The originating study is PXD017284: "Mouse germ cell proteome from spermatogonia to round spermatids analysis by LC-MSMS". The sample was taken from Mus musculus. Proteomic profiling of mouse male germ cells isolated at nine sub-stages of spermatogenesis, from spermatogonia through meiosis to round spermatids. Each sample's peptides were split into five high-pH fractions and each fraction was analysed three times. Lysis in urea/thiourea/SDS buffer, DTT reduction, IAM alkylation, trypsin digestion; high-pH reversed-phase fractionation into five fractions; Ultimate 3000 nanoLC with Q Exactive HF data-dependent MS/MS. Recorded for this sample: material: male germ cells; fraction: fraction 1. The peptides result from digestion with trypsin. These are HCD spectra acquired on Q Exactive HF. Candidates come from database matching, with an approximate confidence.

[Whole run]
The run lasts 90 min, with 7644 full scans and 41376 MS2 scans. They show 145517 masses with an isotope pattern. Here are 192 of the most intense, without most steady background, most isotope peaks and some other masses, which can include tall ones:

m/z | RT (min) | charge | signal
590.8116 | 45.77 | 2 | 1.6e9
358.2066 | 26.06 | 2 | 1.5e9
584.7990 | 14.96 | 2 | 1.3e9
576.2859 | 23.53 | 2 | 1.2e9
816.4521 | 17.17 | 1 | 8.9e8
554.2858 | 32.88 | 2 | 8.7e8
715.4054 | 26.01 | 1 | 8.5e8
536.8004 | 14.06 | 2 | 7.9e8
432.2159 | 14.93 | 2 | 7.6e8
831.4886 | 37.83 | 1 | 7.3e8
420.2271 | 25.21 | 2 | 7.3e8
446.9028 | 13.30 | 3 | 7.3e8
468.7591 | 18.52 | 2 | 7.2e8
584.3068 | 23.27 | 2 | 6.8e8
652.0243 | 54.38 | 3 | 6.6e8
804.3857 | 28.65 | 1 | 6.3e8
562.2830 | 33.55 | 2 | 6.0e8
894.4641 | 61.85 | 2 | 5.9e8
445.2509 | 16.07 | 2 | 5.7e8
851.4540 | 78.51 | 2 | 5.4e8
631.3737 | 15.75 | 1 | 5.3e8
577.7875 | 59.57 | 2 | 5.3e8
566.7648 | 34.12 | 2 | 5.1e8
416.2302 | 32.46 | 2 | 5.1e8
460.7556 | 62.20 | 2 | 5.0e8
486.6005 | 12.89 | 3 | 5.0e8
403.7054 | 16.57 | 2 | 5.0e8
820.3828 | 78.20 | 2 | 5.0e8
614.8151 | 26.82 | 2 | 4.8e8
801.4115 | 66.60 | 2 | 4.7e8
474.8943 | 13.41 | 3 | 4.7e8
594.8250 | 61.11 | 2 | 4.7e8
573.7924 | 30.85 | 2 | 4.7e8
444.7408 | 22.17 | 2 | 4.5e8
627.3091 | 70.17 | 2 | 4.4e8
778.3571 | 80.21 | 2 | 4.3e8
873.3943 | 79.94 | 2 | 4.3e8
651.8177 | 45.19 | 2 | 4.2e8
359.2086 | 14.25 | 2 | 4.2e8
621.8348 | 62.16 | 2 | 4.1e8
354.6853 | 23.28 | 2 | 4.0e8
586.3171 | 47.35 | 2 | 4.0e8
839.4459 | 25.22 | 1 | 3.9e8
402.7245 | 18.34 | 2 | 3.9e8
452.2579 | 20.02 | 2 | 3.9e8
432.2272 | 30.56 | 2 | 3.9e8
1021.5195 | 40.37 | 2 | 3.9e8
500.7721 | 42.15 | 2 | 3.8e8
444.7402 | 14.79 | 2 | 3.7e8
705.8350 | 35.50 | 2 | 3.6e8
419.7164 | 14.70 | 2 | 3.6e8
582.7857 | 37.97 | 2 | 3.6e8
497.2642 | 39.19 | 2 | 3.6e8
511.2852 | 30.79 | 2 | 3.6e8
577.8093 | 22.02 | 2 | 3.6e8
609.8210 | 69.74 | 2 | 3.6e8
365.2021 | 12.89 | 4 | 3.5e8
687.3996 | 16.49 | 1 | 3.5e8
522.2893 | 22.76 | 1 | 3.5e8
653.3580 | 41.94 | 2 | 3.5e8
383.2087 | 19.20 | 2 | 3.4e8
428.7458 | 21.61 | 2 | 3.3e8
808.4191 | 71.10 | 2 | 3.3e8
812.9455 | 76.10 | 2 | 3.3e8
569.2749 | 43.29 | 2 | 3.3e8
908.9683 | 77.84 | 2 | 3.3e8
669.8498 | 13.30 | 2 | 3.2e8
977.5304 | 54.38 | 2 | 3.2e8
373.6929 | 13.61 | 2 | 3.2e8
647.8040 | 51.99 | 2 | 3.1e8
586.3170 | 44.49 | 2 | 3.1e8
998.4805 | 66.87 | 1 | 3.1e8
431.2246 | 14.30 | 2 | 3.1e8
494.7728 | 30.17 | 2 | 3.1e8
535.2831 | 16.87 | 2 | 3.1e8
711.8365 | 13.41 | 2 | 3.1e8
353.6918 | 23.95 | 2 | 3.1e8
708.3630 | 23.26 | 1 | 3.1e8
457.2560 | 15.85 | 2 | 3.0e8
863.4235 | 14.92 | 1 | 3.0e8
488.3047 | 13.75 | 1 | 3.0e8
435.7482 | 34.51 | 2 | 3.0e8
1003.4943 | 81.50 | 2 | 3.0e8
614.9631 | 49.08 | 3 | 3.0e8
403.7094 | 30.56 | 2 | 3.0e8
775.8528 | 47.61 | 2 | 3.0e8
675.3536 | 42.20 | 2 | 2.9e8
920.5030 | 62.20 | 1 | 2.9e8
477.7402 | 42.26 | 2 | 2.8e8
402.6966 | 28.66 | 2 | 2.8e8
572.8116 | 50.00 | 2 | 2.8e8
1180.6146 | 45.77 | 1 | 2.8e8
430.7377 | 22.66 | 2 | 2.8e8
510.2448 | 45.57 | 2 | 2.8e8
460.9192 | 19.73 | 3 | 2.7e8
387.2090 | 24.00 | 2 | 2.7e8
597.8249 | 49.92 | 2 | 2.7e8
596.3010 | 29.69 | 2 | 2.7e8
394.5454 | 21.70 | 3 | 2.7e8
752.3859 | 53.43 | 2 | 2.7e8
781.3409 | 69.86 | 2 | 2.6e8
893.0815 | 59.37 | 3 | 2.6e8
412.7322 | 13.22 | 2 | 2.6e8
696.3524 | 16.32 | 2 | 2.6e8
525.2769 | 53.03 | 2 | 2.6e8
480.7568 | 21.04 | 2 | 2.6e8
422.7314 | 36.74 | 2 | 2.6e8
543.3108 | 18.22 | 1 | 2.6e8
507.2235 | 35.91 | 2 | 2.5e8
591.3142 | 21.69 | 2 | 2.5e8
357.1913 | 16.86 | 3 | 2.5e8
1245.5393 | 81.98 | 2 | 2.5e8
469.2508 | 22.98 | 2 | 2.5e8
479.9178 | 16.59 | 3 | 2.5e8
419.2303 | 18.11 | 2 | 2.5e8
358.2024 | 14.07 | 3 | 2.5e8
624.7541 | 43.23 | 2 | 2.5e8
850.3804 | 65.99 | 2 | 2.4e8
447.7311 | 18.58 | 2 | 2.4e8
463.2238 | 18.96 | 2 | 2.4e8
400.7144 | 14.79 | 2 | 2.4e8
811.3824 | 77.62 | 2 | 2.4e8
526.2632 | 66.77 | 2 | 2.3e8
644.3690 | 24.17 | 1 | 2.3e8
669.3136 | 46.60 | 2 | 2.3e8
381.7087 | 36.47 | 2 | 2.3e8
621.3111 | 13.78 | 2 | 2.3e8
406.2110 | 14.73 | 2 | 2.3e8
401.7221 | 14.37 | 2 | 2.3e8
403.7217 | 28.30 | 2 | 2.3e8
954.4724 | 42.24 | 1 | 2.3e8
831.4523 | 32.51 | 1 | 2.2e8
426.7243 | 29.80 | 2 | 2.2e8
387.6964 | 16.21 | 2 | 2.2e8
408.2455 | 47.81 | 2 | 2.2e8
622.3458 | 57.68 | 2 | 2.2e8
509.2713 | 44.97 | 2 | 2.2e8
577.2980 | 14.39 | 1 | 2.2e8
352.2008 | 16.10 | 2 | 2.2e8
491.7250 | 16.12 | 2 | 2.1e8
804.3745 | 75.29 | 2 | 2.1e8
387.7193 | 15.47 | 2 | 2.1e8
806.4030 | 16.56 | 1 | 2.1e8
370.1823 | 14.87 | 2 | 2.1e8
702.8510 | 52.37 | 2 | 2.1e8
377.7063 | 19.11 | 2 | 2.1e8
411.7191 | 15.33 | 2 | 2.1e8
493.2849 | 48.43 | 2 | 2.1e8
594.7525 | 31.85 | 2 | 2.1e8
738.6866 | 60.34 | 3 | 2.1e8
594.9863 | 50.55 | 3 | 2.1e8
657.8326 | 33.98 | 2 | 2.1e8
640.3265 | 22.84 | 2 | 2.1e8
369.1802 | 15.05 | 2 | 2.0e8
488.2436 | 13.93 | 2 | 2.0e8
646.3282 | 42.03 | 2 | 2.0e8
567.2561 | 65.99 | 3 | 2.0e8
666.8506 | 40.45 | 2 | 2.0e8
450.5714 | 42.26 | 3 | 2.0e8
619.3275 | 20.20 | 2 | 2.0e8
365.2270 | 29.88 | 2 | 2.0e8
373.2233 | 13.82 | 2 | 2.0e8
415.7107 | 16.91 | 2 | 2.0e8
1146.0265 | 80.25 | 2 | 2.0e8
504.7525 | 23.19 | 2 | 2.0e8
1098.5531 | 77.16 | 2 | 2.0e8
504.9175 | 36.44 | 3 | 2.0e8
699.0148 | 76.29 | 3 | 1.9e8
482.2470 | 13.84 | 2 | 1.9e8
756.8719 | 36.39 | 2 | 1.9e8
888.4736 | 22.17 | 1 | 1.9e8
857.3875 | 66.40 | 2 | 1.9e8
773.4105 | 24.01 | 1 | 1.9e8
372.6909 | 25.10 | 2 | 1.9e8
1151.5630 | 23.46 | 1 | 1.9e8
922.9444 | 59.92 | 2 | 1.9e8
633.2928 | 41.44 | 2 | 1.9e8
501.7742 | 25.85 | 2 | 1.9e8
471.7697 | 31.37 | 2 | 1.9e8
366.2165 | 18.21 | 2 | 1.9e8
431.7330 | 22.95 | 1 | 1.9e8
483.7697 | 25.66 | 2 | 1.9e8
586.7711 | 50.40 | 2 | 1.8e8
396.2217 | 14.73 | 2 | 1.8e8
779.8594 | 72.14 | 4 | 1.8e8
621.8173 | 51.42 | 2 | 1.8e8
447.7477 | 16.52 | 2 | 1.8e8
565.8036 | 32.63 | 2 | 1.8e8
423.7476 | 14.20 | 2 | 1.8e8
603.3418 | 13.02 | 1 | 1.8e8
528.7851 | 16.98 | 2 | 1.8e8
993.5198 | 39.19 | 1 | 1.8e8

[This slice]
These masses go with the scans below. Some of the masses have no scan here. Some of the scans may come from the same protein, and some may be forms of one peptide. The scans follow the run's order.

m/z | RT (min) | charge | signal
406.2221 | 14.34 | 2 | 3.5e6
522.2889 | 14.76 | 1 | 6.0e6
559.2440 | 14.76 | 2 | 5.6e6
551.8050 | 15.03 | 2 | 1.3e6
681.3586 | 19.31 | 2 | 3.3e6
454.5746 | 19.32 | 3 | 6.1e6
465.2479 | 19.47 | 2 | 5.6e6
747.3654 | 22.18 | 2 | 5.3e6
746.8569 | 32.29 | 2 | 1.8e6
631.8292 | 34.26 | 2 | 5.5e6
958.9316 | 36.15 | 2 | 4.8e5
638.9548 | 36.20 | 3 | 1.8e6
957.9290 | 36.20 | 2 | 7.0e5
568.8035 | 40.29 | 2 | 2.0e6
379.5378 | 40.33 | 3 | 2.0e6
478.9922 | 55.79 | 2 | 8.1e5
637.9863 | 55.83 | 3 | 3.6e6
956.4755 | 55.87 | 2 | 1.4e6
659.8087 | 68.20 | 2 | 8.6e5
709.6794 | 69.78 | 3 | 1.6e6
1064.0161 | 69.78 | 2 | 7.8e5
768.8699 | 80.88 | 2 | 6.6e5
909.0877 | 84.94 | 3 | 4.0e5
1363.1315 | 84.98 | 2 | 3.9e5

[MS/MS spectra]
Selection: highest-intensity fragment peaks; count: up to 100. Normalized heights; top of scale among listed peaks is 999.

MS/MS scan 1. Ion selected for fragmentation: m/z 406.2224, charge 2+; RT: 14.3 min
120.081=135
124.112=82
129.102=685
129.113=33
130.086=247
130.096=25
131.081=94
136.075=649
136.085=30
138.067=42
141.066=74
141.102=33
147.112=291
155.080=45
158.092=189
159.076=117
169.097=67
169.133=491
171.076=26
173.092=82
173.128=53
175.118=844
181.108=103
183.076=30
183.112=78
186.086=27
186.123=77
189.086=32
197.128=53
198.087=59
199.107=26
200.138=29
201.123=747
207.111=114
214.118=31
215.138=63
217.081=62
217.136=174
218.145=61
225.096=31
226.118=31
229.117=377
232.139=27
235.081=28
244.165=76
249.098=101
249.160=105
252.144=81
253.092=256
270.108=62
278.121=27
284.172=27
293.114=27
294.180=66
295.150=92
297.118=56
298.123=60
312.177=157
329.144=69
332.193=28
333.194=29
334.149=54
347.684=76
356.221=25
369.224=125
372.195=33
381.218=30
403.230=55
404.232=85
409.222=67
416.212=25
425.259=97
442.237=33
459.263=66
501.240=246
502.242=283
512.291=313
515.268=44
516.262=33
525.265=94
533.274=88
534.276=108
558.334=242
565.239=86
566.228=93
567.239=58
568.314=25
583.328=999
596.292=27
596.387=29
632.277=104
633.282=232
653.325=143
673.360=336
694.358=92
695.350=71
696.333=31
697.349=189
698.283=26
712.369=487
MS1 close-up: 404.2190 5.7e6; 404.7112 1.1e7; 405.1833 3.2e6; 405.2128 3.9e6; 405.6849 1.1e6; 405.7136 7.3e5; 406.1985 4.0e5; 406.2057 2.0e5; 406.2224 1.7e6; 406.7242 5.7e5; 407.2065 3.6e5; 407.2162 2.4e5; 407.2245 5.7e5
Call: VEASLHR
How sure: 99%
Source protein: Protein ecdysoneless homolog (Ecd, Q9CS74)
Peak identities:
imm R 129.11
y(1)-NH3 158.09
y(1) 175.12
a(2) 201.12
b(2) 229.12
y(2)-NH3 295.15
y(2) 312.18
y(6)-H2O++ 347.68
y(3) 425.26
y(4) 512.29
y(5) 583.33
y(6)-H2O 694.36
y(6)-NH3 695.35
y(6) 712.37

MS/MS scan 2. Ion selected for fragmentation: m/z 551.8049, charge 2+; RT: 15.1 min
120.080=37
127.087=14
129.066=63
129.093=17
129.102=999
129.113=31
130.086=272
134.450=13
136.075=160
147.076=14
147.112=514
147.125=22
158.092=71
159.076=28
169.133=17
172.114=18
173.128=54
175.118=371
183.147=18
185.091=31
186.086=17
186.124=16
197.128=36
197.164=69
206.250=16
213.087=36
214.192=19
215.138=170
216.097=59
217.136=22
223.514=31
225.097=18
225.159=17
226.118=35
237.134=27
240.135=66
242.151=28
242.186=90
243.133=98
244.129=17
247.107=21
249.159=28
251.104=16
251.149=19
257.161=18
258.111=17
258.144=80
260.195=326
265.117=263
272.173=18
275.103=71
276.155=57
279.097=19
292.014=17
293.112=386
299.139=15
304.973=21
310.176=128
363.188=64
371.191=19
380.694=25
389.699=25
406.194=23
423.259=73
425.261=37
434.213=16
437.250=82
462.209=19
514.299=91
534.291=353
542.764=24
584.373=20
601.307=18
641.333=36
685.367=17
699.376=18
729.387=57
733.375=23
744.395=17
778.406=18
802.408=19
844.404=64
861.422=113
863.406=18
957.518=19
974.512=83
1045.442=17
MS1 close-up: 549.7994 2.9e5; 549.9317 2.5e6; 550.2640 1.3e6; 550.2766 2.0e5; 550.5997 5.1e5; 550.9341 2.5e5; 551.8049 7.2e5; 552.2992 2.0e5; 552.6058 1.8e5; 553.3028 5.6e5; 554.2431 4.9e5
Call: KIQELQSEK
How sure: 98%
Source protein: Rho-associated protein kinase 1 (Rock1, P70335)
Peak identities:
y(1)-H2O 129.10
y(1)-NH3 130.09
y(1) 147.11
a(2) 214.19
b(2)-NH3 225.16
b(2) 242.19
y(2)-H2O 258.14
y(2) 276.16
y(3) 363.19
internal IQE 371.19
y(6) 733.38
y(7)-NH3 844.40
y(7) 861.42
y(8) 974.51

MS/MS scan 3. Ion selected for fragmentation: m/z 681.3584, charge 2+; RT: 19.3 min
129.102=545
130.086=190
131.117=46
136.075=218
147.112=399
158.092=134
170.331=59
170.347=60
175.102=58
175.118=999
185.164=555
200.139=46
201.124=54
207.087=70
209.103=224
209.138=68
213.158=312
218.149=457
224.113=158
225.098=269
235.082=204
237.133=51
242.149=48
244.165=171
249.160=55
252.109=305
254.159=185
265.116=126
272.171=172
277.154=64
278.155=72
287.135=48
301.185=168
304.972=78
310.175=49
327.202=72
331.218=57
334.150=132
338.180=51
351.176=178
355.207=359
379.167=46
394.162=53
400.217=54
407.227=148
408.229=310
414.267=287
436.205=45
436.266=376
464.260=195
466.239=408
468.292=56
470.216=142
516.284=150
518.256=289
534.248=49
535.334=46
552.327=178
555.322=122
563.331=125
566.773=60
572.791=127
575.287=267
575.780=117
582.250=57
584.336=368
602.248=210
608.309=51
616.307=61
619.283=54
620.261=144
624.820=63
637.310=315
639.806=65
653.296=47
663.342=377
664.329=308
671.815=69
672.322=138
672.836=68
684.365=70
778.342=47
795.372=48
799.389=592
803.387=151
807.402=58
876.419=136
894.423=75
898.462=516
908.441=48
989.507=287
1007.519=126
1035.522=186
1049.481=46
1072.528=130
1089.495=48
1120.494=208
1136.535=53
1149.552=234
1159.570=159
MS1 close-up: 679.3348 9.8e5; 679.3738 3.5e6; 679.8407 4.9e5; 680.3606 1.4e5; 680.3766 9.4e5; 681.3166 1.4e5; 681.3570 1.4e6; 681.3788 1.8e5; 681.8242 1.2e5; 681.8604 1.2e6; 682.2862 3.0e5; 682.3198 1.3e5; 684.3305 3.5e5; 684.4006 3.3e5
Call: IVNHVDESLHAK
How sure: 99%
Source protein: Integrator complex assembly factor BRAT1 (Brat1, Q8C3R1)
Peak identities:
y(1)-H2O 129.10
y(1)-NH3 130.09
y(1) 147.11
a(2) 185.16
y(2)-H2O 200.14
y(2)-NH3 201.12
b(2) 213.16
y(2) 218.15
b(3)-NH3 310.18
b(3) 327.20
y(3)-NH3 338.18
internal VNH 351.18
y(3) 355.21
a(4) 436.27
b(4) 464.26
y(4) 468.29
y(9)++ 518.26
a(5) 535.33
y(5) 555.32
b(5) 563.33
y(10)-NH3++ 566.77
b(10)++ 572.79
y(10)++ 575.29
b(11)++ 608.31
y(11)-NH3++ 616.31
y(11)++ 624.82
precursor-NH3++ 672.84
y(6) 684.37
y(7) 799.39
b(7) 807.40
b(8)-H2O 876.42
b(8) 894.42
y(8) 898.46
b(9)-H2O 989.51
b(9) 1007.52
y(9) 1035.52
y(10) 1149.55

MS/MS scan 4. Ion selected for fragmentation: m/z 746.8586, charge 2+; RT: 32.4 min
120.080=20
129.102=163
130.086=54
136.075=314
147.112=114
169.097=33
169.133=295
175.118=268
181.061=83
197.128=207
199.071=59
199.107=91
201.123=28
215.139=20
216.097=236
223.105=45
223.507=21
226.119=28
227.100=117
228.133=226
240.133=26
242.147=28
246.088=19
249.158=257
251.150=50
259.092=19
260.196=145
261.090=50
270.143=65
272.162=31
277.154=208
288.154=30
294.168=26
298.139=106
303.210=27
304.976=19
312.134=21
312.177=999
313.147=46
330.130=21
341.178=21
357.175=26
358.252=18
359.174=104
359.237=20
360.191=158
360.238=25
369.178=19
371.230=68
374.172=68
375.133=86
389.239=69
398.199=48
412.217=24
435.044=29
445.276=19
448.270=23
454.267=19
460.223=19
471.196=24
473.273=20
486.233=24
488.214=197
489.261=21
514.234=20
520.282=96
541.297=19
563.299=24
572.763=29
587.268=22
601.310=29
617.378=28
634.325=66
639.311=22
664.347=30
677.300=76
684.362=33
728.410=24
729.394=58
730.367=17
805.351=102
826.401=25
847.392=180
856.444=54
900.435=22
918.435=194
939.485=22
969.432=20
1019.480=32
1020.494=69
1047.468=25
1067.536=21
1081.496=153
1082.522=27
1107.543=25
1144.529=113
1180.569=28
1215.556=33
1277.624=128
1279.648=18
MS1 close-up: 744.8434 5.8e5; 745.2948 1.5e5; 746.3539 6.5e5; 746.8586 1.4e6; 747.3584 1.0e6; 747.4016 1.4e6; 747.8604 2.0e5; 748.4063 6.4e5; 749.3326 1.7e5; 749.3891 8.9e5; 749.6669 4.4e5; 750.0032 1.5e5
Call: SQPVYIQYSN[Deamidated]HR
How sure: 99%
Source protein: Polypyrimidine tract-binding protein 3 (Ptbp3, Q8BHD7)
Peak identities:
imm Y 136.08
y(1) 175.12
b(2)-NH3 199.07
b(2) 216.10
y(2)-H2O 294.17
y(2) 312.18
b(3) 313.15
internal PVY 360.19
b(4) 412.22
internal PVYI 473.27
y(4) 514.23
y(10)++ 639.31
y(5) 677.30
y(6) 805.35
y(7)-H2O 900.44
y(7) 918.44
y(8) 1081.50
y(9) 1180.57
y(10) 1277.62

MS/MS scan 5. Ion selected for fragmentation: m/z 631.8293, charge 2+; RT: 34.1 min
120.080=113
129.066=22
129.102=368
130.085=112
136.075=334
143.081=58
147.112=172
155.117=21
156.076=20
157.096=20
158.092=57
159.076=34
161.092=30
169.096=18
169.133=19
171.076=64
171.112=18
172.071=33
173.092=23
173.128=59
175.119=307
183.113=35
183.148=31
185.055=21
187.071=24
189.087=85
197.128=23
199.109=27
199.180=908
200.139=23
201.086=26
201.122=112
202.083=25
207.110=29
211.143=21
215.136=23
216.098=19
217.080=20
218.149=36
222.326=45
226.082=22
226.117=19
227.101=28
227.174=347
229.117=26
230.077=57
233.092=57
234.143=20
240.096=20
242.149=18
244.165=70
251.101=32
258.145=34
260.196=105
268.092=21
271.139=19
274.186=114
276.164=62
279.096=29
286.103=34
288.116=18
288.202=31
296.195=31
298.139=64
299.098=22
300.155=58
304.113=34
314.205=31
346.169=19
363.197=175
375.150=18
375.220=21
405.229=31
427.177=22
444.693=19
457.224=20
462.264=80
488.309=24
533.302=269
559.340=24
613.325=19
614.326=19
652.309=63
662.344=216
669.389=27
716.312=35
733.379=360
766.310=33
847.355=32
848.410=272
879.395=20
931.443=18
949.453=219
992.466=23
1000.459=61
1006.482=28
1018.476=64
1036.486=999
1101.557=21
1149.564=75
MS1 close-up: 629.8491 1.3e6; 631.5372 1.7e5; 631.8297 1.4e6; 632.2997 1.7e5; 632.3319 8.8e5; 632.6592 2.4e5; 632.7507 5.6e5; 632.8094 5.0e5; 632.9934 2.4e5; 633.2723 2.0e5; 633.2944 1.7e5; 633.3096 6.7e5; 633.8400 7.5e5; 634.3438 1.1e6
Call: LLSTDAEAVSTR
How sure: 99%
Source protein: Transcription initiation factor TFIID subunit 7 (Taf7, Q9R1C0)
Peak identities:
y(1)-NH3 158.09
internal DA-CO 159.08
internal ST-CO 161.09
internal ST-H2O 171.08
internal AV 171.11
internal AE-CO 173.09
internal LS-CO 173.13
y(1) 175.12
internal LS-H2O 183.11
internal DA 187.07
internal ST 189.09
a(2) 199.18
internal AE 201.09
internal LS 201.12
internal TD 217.08
b(2) 227.17
internal AVS 258.15
y(2) 276.16
internal STD-H2O 286.10
internal TDA 288.12
b(3)-H2O 296.20
internal EAV 300.16
internal STD 304.11
b(3) 314.21
y(3)-NH3 346.17
y(3) 363.20
internal STDA 375.15
y(4) 462.26
y(5) 533.30
y(6) 662.34
y(7) 733.38
y(8) 848.41
y(9)-H2O 931.44
y(9) 949.45
y(10)-H2O 1018.48
y(10) 1036.49
y(11) 1149.56

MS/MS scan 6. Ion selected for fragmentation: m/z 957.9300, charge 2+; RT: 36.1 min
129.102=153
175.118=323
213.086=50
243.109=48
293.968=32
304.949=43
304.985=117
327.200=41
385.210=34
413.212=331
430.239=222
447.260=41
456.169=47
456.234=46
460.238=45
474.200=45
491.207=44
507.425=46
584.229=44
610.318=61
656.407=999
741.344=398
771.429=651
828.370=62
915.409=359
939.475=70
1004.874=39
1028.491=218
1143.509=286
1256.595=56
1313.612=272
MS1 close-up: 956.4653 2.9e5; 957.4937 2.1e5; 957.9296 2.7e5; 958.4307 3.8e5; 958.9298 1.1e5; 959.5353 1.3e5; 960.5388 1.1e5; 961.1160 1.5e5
Call: ETENQGLDISSPGMSGHR
How sure: 99%
Source protein: Transcription initiation factor TFIID subunit 7 (Taf7, Q9R1C0)
Peak identities:
y(1) 175.12
b(2)-H2O 213.09
internal NQ 243.11
internal NQGL 413.21
b(4)-H2O 456.17
y(4) 456.23
b(5)-H2O 584.23
y(7) 741.34
y(8) 828.37
y(9) 915.41
y(10) 1028.49
y(11) 1143.51
y(12) 1256.60
y(13) 1313.61

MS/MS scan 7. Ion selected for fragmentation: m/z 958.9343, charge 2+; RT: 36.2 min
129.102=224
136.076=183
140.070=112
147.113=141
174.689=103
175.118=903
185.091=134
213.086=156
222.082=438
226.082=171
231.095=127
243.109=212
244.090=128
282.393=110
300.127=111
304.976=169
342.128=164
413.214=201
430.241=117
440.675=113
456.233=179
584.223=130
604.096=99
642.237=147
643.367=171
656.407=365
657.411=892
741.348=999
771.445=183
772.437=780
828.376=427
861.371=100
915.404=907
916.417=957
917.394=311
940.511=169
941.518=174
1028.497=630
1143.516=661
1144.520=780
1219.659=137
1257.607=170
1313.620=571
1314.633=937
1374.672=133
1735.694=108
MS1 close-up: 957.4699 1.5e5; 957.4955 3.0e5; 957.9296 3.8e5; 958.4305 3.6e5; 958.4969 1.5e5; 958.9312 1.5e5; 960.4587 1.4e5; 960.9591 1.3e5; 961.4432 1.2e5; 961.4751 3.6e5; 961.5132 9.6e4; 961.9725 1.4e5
Call: ETENQGLDISSPGMSGHR as its M+2 isotope
How sure: 99%
Source protein: Transcription initiation factor TFIID subunit 7 (Taf7, Q9R1C0)
Peak identities:
y(1) 175.12
b(2)-H2O 213.09
b(2) 231.10
internal NQG 300.13
b(3)-H2O 342.13
internal NQGL 413.21
y(4) 456.23
b(5)-H2O 584.22
b(6)-NH3 642.24
y(7) 741.35
y(8) 828.38
y(9) 915.40
y(10) 1028.50
y(11) 1143.52
y(11) 13C 1144.52
y(13) 1313.62
y(13) 13C 1314.63

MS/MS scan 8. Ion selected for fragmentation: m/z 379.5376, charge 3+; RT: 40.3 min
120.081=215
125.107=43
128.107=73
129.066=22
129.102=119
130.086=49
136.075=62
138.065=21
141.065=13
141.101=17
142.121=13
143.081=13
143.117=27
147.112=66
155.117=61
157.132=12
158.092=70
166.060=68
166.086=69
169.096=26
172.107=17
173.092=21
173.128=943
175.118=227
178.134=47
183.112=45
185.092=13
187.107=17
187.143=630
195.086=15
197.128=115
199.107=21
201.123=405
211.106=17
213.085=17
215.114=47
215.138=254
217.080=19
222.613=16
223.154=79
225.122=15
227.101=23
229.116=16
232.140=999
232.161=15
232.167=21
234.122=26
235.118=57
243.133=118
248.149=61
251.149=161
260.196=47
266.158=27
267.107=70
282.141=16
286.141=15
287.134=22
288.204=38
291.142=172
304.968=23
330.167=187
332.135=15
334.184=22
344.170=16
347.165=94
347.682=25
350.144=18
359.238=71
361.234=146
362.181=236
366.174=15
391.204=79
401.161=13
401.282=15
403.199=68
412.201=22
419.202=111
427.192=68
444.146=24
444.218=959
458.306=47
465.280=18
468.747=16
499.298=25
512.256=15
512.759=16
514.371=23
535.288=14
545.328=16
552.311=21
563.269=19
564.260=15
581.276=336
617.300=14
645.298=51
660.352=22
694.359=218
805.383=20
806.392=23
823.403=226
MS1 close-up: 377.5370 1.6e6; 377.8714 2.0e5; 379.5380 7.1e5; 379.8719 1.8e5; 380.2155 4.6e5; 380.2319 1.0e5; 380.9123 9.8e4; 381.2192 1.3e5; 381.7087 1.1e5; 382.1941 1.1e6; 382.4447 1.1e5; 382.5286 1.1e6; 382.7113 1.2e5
Call: LSIELHPDGR
How sure: 99%
Source protein: Transcription initiation factor TFIID subunit 7 (Taf7, Q9R1C0)
Peak identities:
y(1)-NH3 158.09
a(2) 173.13
y(1) 175.12
b(2)-H2O 183.11
internal PD-CO 185.09
b(2) 201.12
internal PD 213.09
y(2)-NH3 215.11
internal IE-CO 215.14
y(4)++ 222.61
internal LH-CO 223.15
internal IE-H2O 225.12
y(2) 232.14
internal HP 235.12
internal IE 243.13
internal LH 251.15
y(5)++ 291.14
internal SIE 330.17
y(3) 347.17
y(6)++ 347.68
internal HPD 350.14
y(7)-H2O++ 403.20
y(7)++ 412.20
y(4)-NH3 427.19
y(4) 444.22
y(8)++ 468.75
y(9)++ 512.26
y(9)++ 13C 512.76
y(5)-H2O 563.27
y(5) 581.28
y(6) 694.36
y(7)-H2O 805.38
y(7) 823.40

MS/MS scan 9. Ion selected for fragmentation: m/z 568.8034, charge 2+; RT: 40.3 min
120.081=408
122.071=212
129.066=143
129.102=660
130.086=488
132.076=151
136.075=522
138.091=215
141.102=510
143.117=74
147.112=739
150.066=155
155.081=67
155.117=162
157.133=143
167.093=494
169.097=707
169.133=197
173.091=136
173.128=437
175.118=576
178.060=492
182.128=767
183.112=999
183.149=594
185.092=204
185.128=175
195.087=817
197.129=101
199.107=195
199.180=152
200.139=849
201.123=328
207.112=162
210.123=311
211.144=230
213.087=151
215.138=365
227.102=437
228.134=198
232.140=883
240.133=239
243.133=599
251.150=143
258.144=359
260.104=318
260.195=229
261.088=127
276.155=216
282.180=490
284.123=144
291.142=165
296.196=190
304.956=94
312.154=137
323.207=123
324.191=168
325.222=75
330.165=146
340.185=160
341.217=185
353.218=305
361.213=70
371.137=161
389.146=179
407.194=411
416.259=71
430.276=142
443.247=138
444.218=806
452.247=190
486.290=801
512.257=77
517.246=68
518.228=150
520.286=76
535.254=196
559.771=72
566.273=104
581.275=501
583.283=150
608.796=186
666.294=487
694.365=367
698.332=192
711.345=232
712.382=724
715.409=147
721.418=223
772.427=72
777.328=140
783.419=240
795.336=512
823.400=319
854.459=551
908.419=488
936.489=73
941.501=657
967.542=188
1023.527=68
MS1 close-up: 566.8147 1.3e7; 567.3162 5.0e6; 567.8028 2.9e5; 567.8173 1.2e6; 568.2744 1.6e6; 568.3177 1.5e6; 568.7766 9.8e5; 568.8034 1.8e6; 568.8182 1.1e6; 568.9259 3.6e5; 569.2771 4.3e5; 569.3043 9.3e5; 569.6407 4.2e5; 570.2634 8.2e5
Same neutral mass as scan 8, at another charge and at about the same time. Shared peaks include that scan's y(1), y(2), y(4), y(5), y(5)++, y(6), y(7) and y(9)++.
Call: LSIELHPDGR
How sure: 99%
Source protein: Transcription initiation factor TFIID subunit 7 (Taf7, Q9R1C0)
Peak identities:
a(2) 173.13
y(1) 175.12
b(2)-H2O 183.11
b(2) 201.12
y(2) 232.14
y(5)++ 291.14
b(3)-H2O 296.20
b(4) 443.25
y(4) 444.22
y(9)++ 512.26
y(5) 581.28
y(6) 694.37
b(7)-H2O 772.43
y(7) 823.40
y(8) 936.49
y(9) 1023.53
Probably mixed in: APIAAPEPELK (2+, m/z 568.32): y(1) 147.11, b(2) 169.10, y(2) 260.20, b(3) 282.18, b(4) 353.22, y(4) 486.29, y(6) 712.38, y(7) 783.42, y(8) 854.46, y(9) 967.54

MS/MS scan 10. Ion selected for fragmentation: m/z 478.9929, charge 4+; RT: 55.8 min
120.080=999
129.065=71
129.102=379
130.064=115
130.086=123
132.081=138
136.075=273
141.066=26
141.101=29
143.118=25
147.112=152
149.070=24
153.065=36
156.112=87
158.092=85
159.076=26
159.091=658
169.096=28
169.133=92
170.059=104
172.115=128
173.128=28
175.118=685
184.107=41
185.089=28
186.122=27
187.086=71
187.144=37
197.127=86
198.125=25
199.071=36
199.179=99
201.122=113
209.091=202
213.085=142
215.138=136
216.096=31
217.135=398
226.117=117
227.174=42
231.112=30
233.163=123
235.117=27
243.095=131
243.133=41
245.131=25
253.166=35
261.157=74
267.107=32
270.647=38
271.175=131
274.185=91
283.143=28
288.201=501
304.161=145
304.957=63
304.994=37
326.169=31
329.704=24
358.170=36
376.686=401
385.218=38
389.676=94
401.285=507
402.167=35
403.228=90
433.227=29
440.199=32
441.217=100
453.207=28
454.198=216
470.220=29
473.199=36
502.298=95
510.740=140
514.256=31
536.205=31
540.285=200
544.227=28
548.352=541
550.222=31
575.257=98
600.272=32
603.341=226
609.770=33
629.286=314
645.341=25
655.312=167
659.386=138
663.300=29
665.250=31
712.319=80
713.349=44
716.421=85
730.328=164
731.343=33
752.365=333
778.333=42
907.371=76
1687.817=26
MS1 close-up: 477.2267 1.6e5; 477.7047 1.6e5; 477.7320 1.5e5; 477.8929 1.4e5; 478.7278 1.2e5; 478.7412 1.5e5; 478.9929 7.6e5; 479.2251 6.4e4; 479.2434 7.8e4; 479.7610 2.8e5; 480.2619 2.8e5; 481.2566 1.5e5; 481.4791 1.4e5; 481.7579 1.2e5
Call: NKDDAPHELESQFILR as its M+1 isotope
How sure: 98%
Source protein: Transcription initiation factor TFIID subunit 7 (Taf7, Q9R1C0)
Peak identities:
imm F 120.08
y(1)-NH3 158.09
y(1) 175.12
b(2)-NH3 226.12
y(2)-NH3 271.18
y(2) 288.20
b(3) 358.17
b(7)++ 389.68
y(3) 401.29
b(8)++ 454.20
b(4) 473.20
internal QFIL 502.30
b(9)++ 510.74
b(5) 544.23
y(4) 548.35
b(10)++ 575.26
b(11)-H2O++ 609.77
y(5)-NH3 659.39

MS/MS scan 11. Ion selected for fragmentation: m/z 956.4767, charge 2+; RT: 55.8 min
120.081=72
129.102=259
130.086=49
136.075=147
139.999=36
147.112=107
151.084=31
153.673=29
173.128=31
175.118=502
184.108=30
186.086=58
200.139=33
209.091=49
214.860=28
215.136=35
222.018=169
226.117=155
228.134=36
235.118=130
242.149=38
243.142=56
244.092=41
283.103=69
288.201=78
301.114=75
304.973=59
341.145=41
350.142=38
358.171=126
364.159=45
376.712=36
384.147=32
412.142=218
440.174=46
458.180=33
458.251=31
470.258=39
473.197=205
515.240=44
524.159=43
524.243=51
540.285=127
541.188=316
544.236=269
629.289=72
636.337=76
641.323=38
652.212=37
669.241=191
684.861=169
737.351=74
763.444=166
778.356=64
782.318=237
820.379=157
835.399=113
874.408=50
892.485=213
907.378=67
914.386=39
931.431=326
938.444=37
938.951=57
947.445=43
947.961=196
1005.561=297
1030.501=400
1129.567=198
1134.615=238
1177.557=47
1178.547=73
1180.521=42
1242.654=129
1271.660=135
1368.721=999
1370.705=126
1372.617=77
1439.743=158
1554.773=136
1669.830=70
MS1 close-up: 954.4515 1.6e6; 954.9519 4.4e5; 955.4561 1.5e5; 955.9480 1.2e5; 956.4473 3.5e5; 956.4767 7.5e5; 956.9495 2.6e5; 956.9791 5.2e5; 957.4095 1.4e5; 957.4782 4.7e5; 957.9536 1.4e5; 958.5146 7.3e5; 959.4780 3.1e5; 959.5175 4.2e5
Call: NKDDAPHELESQFILR
How sure: 99%
Source protein: Transcription initiation factor TFIID subunit 7 (Taf7, Q9R1C0)
Peak identities:
imm F 120.08
y(1) 175.12
b(2)-NH3 226.12
internal PH 235.12
b(2) 243.14
y(2) 288.20
b(3)-NH3 341.15
b(3) 358.17
internal PHE 364.16
b(4) 473.20
b(5) 544.24
y(10)++ 636.34
y(11)++ 684.86
y(6) 763.44
b(7) 778.36
y(14)++ 835.40
y(7) 892.49
b(8) 907.38
precursor-NH3++ 947.96
y(8) 1005.56
y(9) 1134.62
y(10) 1271.66
y(11) 1368.72
y(12) 1439.74
y(13) 1554.77
y(14) 1669.83

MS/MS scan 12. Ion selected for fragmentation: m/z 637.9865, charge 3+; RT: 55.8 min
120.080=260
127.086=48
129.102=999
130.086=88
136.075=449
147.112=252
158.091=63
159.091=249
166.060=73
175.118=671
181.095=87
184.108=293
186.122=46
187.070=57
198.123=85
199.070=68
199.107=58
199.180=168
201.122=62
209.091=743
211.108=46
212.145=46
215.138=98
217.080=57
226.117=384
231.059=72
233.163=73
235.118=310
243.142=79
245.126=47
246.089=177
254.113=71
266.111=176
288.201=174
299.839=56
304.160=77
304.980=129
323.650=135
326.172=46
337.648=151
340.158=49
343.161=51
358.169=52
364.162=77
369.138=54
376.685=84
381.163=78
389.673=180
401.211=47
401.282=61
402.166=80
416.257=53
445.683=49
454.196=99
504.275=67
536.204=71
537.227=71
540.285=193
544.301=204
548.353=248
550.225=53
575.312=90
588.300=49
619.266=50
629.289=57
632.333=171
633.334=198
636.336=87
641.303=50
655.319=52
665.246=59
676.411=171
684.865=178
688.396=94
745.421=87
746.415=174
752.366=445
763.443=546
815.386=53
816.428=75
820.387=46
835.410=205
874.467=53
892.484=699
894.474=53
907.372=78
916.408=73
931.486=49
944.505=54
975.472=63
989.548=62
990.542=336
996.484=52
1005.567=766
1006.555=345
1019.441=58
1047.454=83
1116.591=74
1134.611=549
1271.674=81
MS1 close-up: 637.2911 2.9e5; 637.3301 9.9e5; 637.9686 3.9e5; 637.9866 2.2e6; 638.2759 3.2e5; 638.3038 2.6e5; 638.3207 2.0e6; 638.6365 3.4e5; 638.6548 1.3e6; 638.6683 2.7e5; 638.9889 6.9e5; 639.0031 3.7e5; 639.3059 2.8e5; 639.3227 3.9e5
The same neutral mass as scan 11, in a different charge state and at about the same time. Shared peaks include scan 11's y(6), y(7), y(8), y(9), y(10), y(10)++, y(11)++ and y(14)++.
Call: NKDDAPHELESQFILR
How sure: 99%
Source protein: Transcription initiation factor TFIID subunit 7 (Taf7, Q9R1C0)
Peak identities:
imm F 120.08
y(1)-NH3 158.09
y(1) 175.12
b(2)-NH3 226.12
b(2) 243.14
y(2) 288.20
b(3)-H2O 340.16
b(3) 358.17
internal PHE 364.16
b(7)-NH3++ 381.16
b(7)++ 389.67
y(3) 401.28
b(8)-NH3++ 445.68
b(8)++ 454.20
y(4) 548.35
y(10)++ 636.34
y(5) 676.41
y(11)++ 684.87
y(6)-H2O 745.42
y(6)-NH3 746.42
y(6) 763.44
y(14)++ 835.41
y(7)-H2O 874.47
y(7) 892.48
b(8) 907.37
y(8) 1005.57
y(9)-H2O 1116.59
y(9) 1134.61
y(10) 1271.67

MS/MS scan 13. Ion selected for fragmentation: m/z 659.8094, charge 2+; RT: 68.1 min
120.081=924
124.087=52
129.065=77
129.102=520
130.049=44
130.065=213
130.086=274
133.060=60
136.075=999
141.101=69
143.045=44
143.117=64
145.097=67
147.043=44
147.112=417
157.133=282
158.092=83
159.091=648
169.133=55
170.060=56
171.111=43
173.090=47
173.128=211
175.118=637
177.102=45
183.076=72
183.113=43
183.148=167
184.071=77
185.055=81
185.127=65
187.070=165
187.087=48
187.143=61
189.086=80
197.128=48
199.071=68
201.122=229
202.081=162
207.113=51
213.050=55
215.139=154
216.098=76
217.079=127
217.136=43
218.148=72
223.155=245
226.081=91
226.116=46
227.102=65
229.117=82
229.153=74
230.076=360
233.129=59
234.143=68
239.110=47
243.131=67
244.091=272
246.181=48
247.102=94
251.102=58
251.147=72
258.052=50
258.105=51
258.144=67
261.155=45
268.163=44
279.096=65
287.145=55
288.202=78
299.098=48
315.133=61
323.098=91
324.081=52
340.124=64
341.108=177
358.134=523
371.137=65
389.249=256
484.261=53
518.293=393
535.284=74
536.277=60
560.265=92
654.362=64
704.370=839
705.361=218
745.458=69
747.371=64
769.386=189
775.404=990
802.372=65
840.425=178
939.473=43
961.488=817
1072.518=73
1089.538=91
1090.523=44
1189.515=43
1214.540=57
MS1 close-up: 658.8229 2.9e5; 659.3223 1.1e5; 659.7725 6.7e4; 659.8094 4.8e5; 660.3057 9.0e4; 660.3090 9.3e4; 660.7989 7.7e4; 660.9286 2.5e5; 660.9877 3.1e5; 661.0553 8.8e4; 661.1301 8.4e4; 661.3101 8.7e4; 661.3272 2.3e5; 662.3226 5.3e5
Call: NDQWAWETLR
How sure: 99%
Source protein: Rho-associated protein kinase 1 (Rock1, P70335)
Peak identities:
y(1)-NH3 158.09
imm W 159.09
y(1) 175.12
a(2) 202.08
b(2)-NH3 213.05
b(2) 230.08
y(2) 288.20
b(3)-H2O 340.12
b(3)-NH3 341.11
b(3) 358.13
y(3) 389.25
y(4) 518.29
y(5) 704.37
y(6) 775.40
y(7) 961.49
y(8)-NH3 1072.52
y(8) 1089.54

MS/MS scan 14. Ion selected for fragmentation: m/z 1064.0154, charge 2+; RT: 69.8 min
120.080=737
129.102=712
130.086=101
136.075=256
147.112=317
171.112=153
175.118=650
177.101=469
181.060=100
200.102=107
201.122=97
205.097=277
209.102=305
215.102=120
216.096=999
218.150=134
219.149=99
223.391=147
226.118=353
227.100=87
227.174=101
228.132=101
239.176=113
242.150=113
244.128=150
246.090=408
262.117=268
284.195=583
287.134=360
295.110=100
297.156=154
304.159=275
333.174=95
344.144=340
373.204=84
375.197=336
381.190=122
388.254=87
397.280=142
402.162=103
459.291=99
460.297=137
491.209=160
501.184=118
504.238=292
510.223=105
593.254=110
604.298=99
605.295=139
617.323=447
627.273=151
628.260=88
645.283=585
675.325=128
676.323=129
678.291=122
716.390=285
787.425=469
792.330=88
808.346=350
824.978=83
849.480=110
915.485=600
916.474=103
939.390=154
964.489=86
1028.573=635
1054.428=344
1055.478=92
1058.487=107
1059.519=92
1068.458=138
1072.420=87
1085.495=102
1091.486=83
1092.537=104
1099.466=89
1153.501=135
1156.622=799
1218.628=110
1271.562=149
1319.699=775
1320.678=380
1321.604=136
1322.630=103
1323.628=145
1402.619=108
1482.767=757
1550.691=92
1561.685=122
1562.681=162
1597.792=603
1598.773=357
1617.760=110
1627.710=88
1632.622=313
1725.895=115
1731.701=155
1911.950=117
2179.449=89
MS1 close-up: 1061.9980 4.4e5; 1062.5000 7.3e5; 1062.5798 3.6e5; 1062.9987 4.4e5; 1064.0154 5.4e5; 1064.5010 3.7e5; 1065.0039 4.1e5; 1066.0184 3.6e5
Call: SQADKDYYQLQAVLEAER
How sure: 99%
Source protein: Rho-associated protein kinase 1 (Rock1, P70335)
Peak identities:
imm Y 136.08
internal AV 171.11
y(1) 175.12
internal QA 200.10
b(2) 216.10
internal QL 242.15
internal DK 244.13
internal AVL 284.20
b(3) 287.13
y(2) 304.16
y(3) 375.20
b(4) 402.16
y(4) 504.24
y(5) 617.32
b(6)-H2O 627.27
b(6)-NH3 628.26
b(6) 645.28
y(6) 716.39
y(7) 787.43
b(7) 808.35
y(8) 915.49
y(9) 1028.57
b(9) 1099.47
y(10) 1156.62
y(11) 1319.70
y(12) 1482.77
y(13) 1597.79
y(14) 1725.90
y(16) 1911.95

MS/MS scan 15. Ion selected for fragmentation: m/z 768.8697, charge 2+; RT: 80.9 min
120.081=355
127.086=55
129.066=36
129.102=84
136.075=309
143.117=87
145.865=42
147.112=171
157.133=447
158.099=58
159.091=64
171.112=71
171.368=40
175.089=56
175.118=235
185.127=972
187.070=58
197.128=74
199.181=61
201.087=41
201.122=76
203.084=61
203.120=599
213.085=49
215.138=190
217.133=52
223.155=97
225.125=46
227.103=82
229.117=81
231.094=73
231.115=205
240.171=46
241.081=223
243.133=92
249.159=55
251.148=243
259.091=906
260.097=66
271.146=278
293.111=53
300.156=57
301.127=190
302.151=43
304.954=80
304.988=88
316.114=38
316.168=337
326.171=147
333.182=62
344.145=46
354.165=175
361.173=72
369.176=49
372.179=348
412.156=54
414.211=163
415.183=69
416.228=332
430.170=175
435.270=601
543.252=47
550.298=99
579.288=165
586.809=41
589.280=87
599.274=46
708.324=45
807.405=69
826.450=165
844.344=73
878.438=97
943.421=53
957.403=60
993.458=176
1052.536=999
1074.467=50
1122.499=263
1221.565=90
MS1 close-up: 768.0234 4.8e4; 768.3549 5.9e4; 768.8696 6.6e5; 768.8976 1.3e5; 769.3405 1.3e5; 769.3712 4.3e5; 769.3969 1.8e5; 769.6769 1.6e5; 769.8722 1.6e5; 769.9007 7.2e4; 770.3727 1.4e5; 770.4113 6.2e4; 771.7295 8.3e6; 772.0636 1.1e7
Call: LAMVEDAVEYHLF
How sure: 99%
Source protein: Protein ecdysoneless homolog (Ecd, Q9CS74)
Peak identities:
imm F 120.08
imm Y 136.08
a(2) 157.13
b(2) 185.13
internal AVE 300.16
internal AMV 302.15
internal EDA 316.11
b(3) 316.17
internal VED 344.15
internal EYH-H2O 412.16
internal YHL 414.21
y(3) 416.23
internal EYH 430.17
internal EYHL 543.25
y(4) 579.29
y(5) 708.32
y(6) 807.41
y(7) 878.44
y(8) 993.46
y(9) 1122.50
y(10) 1221.57

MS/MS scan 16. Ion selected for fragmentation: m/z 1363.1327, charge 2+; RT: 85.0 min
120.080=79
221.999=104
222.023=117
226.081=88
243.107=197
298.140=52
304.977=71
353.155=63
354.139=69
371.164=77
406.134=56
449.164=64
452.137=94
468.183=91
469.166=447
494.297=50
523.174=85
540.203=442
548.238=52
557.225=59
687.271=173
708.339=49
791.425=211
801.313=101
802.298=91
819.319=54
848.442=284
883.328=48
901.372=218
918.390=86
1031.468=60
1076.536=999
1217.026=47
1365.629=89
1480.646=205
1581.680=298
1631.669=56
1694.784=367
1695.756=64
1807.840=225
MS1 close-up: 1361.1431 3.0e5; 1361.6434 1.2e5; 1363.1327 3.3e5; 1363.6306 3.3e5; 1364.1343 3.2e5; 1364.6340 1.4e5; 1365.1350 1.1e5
Call: QNQDAFDVIITDSSDPMGPAESLFK
How sure: 99%
Source protein: Spermidine synthase (Srm, Q64674)
Peak identities:
imm F 120.08
b(2)-NH3 226.08
b(2) 243.11
internal PAE 298.14
b(3)-H2O 353.16
b(3)-NH3 354.14
b(3) 371.16
internal DAFD 449.16
b(4)-H2O 468.18
b(4)-NH3 469.17
y(4) 494.30
b(5)-NH3 540.20
b(5) 557.23
b(6)-NH3 687.27
y(7) 791.43
b(7)-H2O 801.31
b(7)-NH3 802.30
b(7) 819.32
y(8) 848.44
b(8)-NH3 901.37
b(8) 918.39
b(9) 1031.47
y(10) 1076.54
y(13) 1365.63
y(14) 1480.65
y(15) 1581.68
y(16) 1694.78
y(17) 1807.84

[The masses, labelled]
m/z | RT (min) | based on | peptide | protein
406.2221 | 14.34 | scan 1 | VEASLHR | Ecd
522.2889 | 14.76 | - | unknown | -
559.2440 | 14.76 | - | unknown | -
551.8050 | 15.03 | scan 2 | KIQELQSEK | Rock1
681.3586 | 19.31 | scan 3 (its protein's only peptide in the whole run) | IVNHVDESLHAK | Brat1 (rests on one peptide)
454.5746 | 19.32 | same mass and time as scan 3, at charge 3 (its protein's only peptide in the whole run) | IVNHVDESLHAK | Brat1 (rests on one peptide)
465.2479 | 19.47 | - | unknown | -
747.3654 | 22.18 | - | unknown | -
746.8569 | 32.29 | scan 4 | SQPVYIQYSN[Deamidated]HR | Ptbp3
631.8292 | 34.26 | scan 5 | LLSTDAEAVSTR | Taf7
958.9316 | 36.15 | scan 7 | ETENQGLDISSPGMSGHR as its M+2 isotope | Taf7
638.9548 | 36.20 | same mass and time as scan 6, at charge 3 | ETENQGLDISSPGMSGHR | Taf7
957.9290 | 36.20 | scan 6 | ETENQGLDISSPGMSGHR | Taf7
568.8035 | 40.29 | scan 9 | LSIELHPDGR | Taf7
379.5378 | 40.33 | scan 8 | LSIELHPDGR | Taf7
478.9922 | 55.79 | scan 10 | NKDDAPHELESQFILR as its M+1 isotope | Taf7
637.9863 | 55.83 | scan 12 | NKDDAPHELESQFILR | Taf7
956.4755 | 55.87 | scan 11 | NKDDAPHELESQFILR | Taf7
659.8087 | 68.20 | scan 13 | NDQWAWETLR | Rock1
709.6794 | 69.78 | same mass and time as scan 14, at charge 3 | SQADKDYYQLQAVLEAER | Rock1
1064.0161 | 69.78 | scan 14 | SQADKDYYQLQAVLEAER | Rock1
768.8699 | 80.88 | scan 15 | LAMVEDAVEYHLF | Ecd
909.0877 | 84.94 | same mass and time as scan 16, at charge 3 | QNQDAFDVIITDSSDPMGPAESLFK | Srm
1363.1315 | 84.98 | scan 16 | QNQDAFDVIITDSSDPMGPAESLFK | Srm

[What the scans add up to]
- Scans 1 and 15: 2 peptides of Protein ecdysoneless homolog (Ecd, Q9CS74). These scans cover residues 7-19 and 202-208 of its 641 residues.
- Scans 2, 13 and 14: 3 peptides of Rho-associated protein kinase 1 (Rock1, P70335). These scans cover residues 340-349, 597-614 and 877-885 of its 1354 residues.
- Scans 5, 6, 7, 8, 9, 10, 11 and 12: 4 peptides of Transcription initiation factor TFIID subunit 7 (Taf7, Q9R1C0). These scans cover residues 4-19, 43-52, 169-180 and 191-208 of its 341 residues.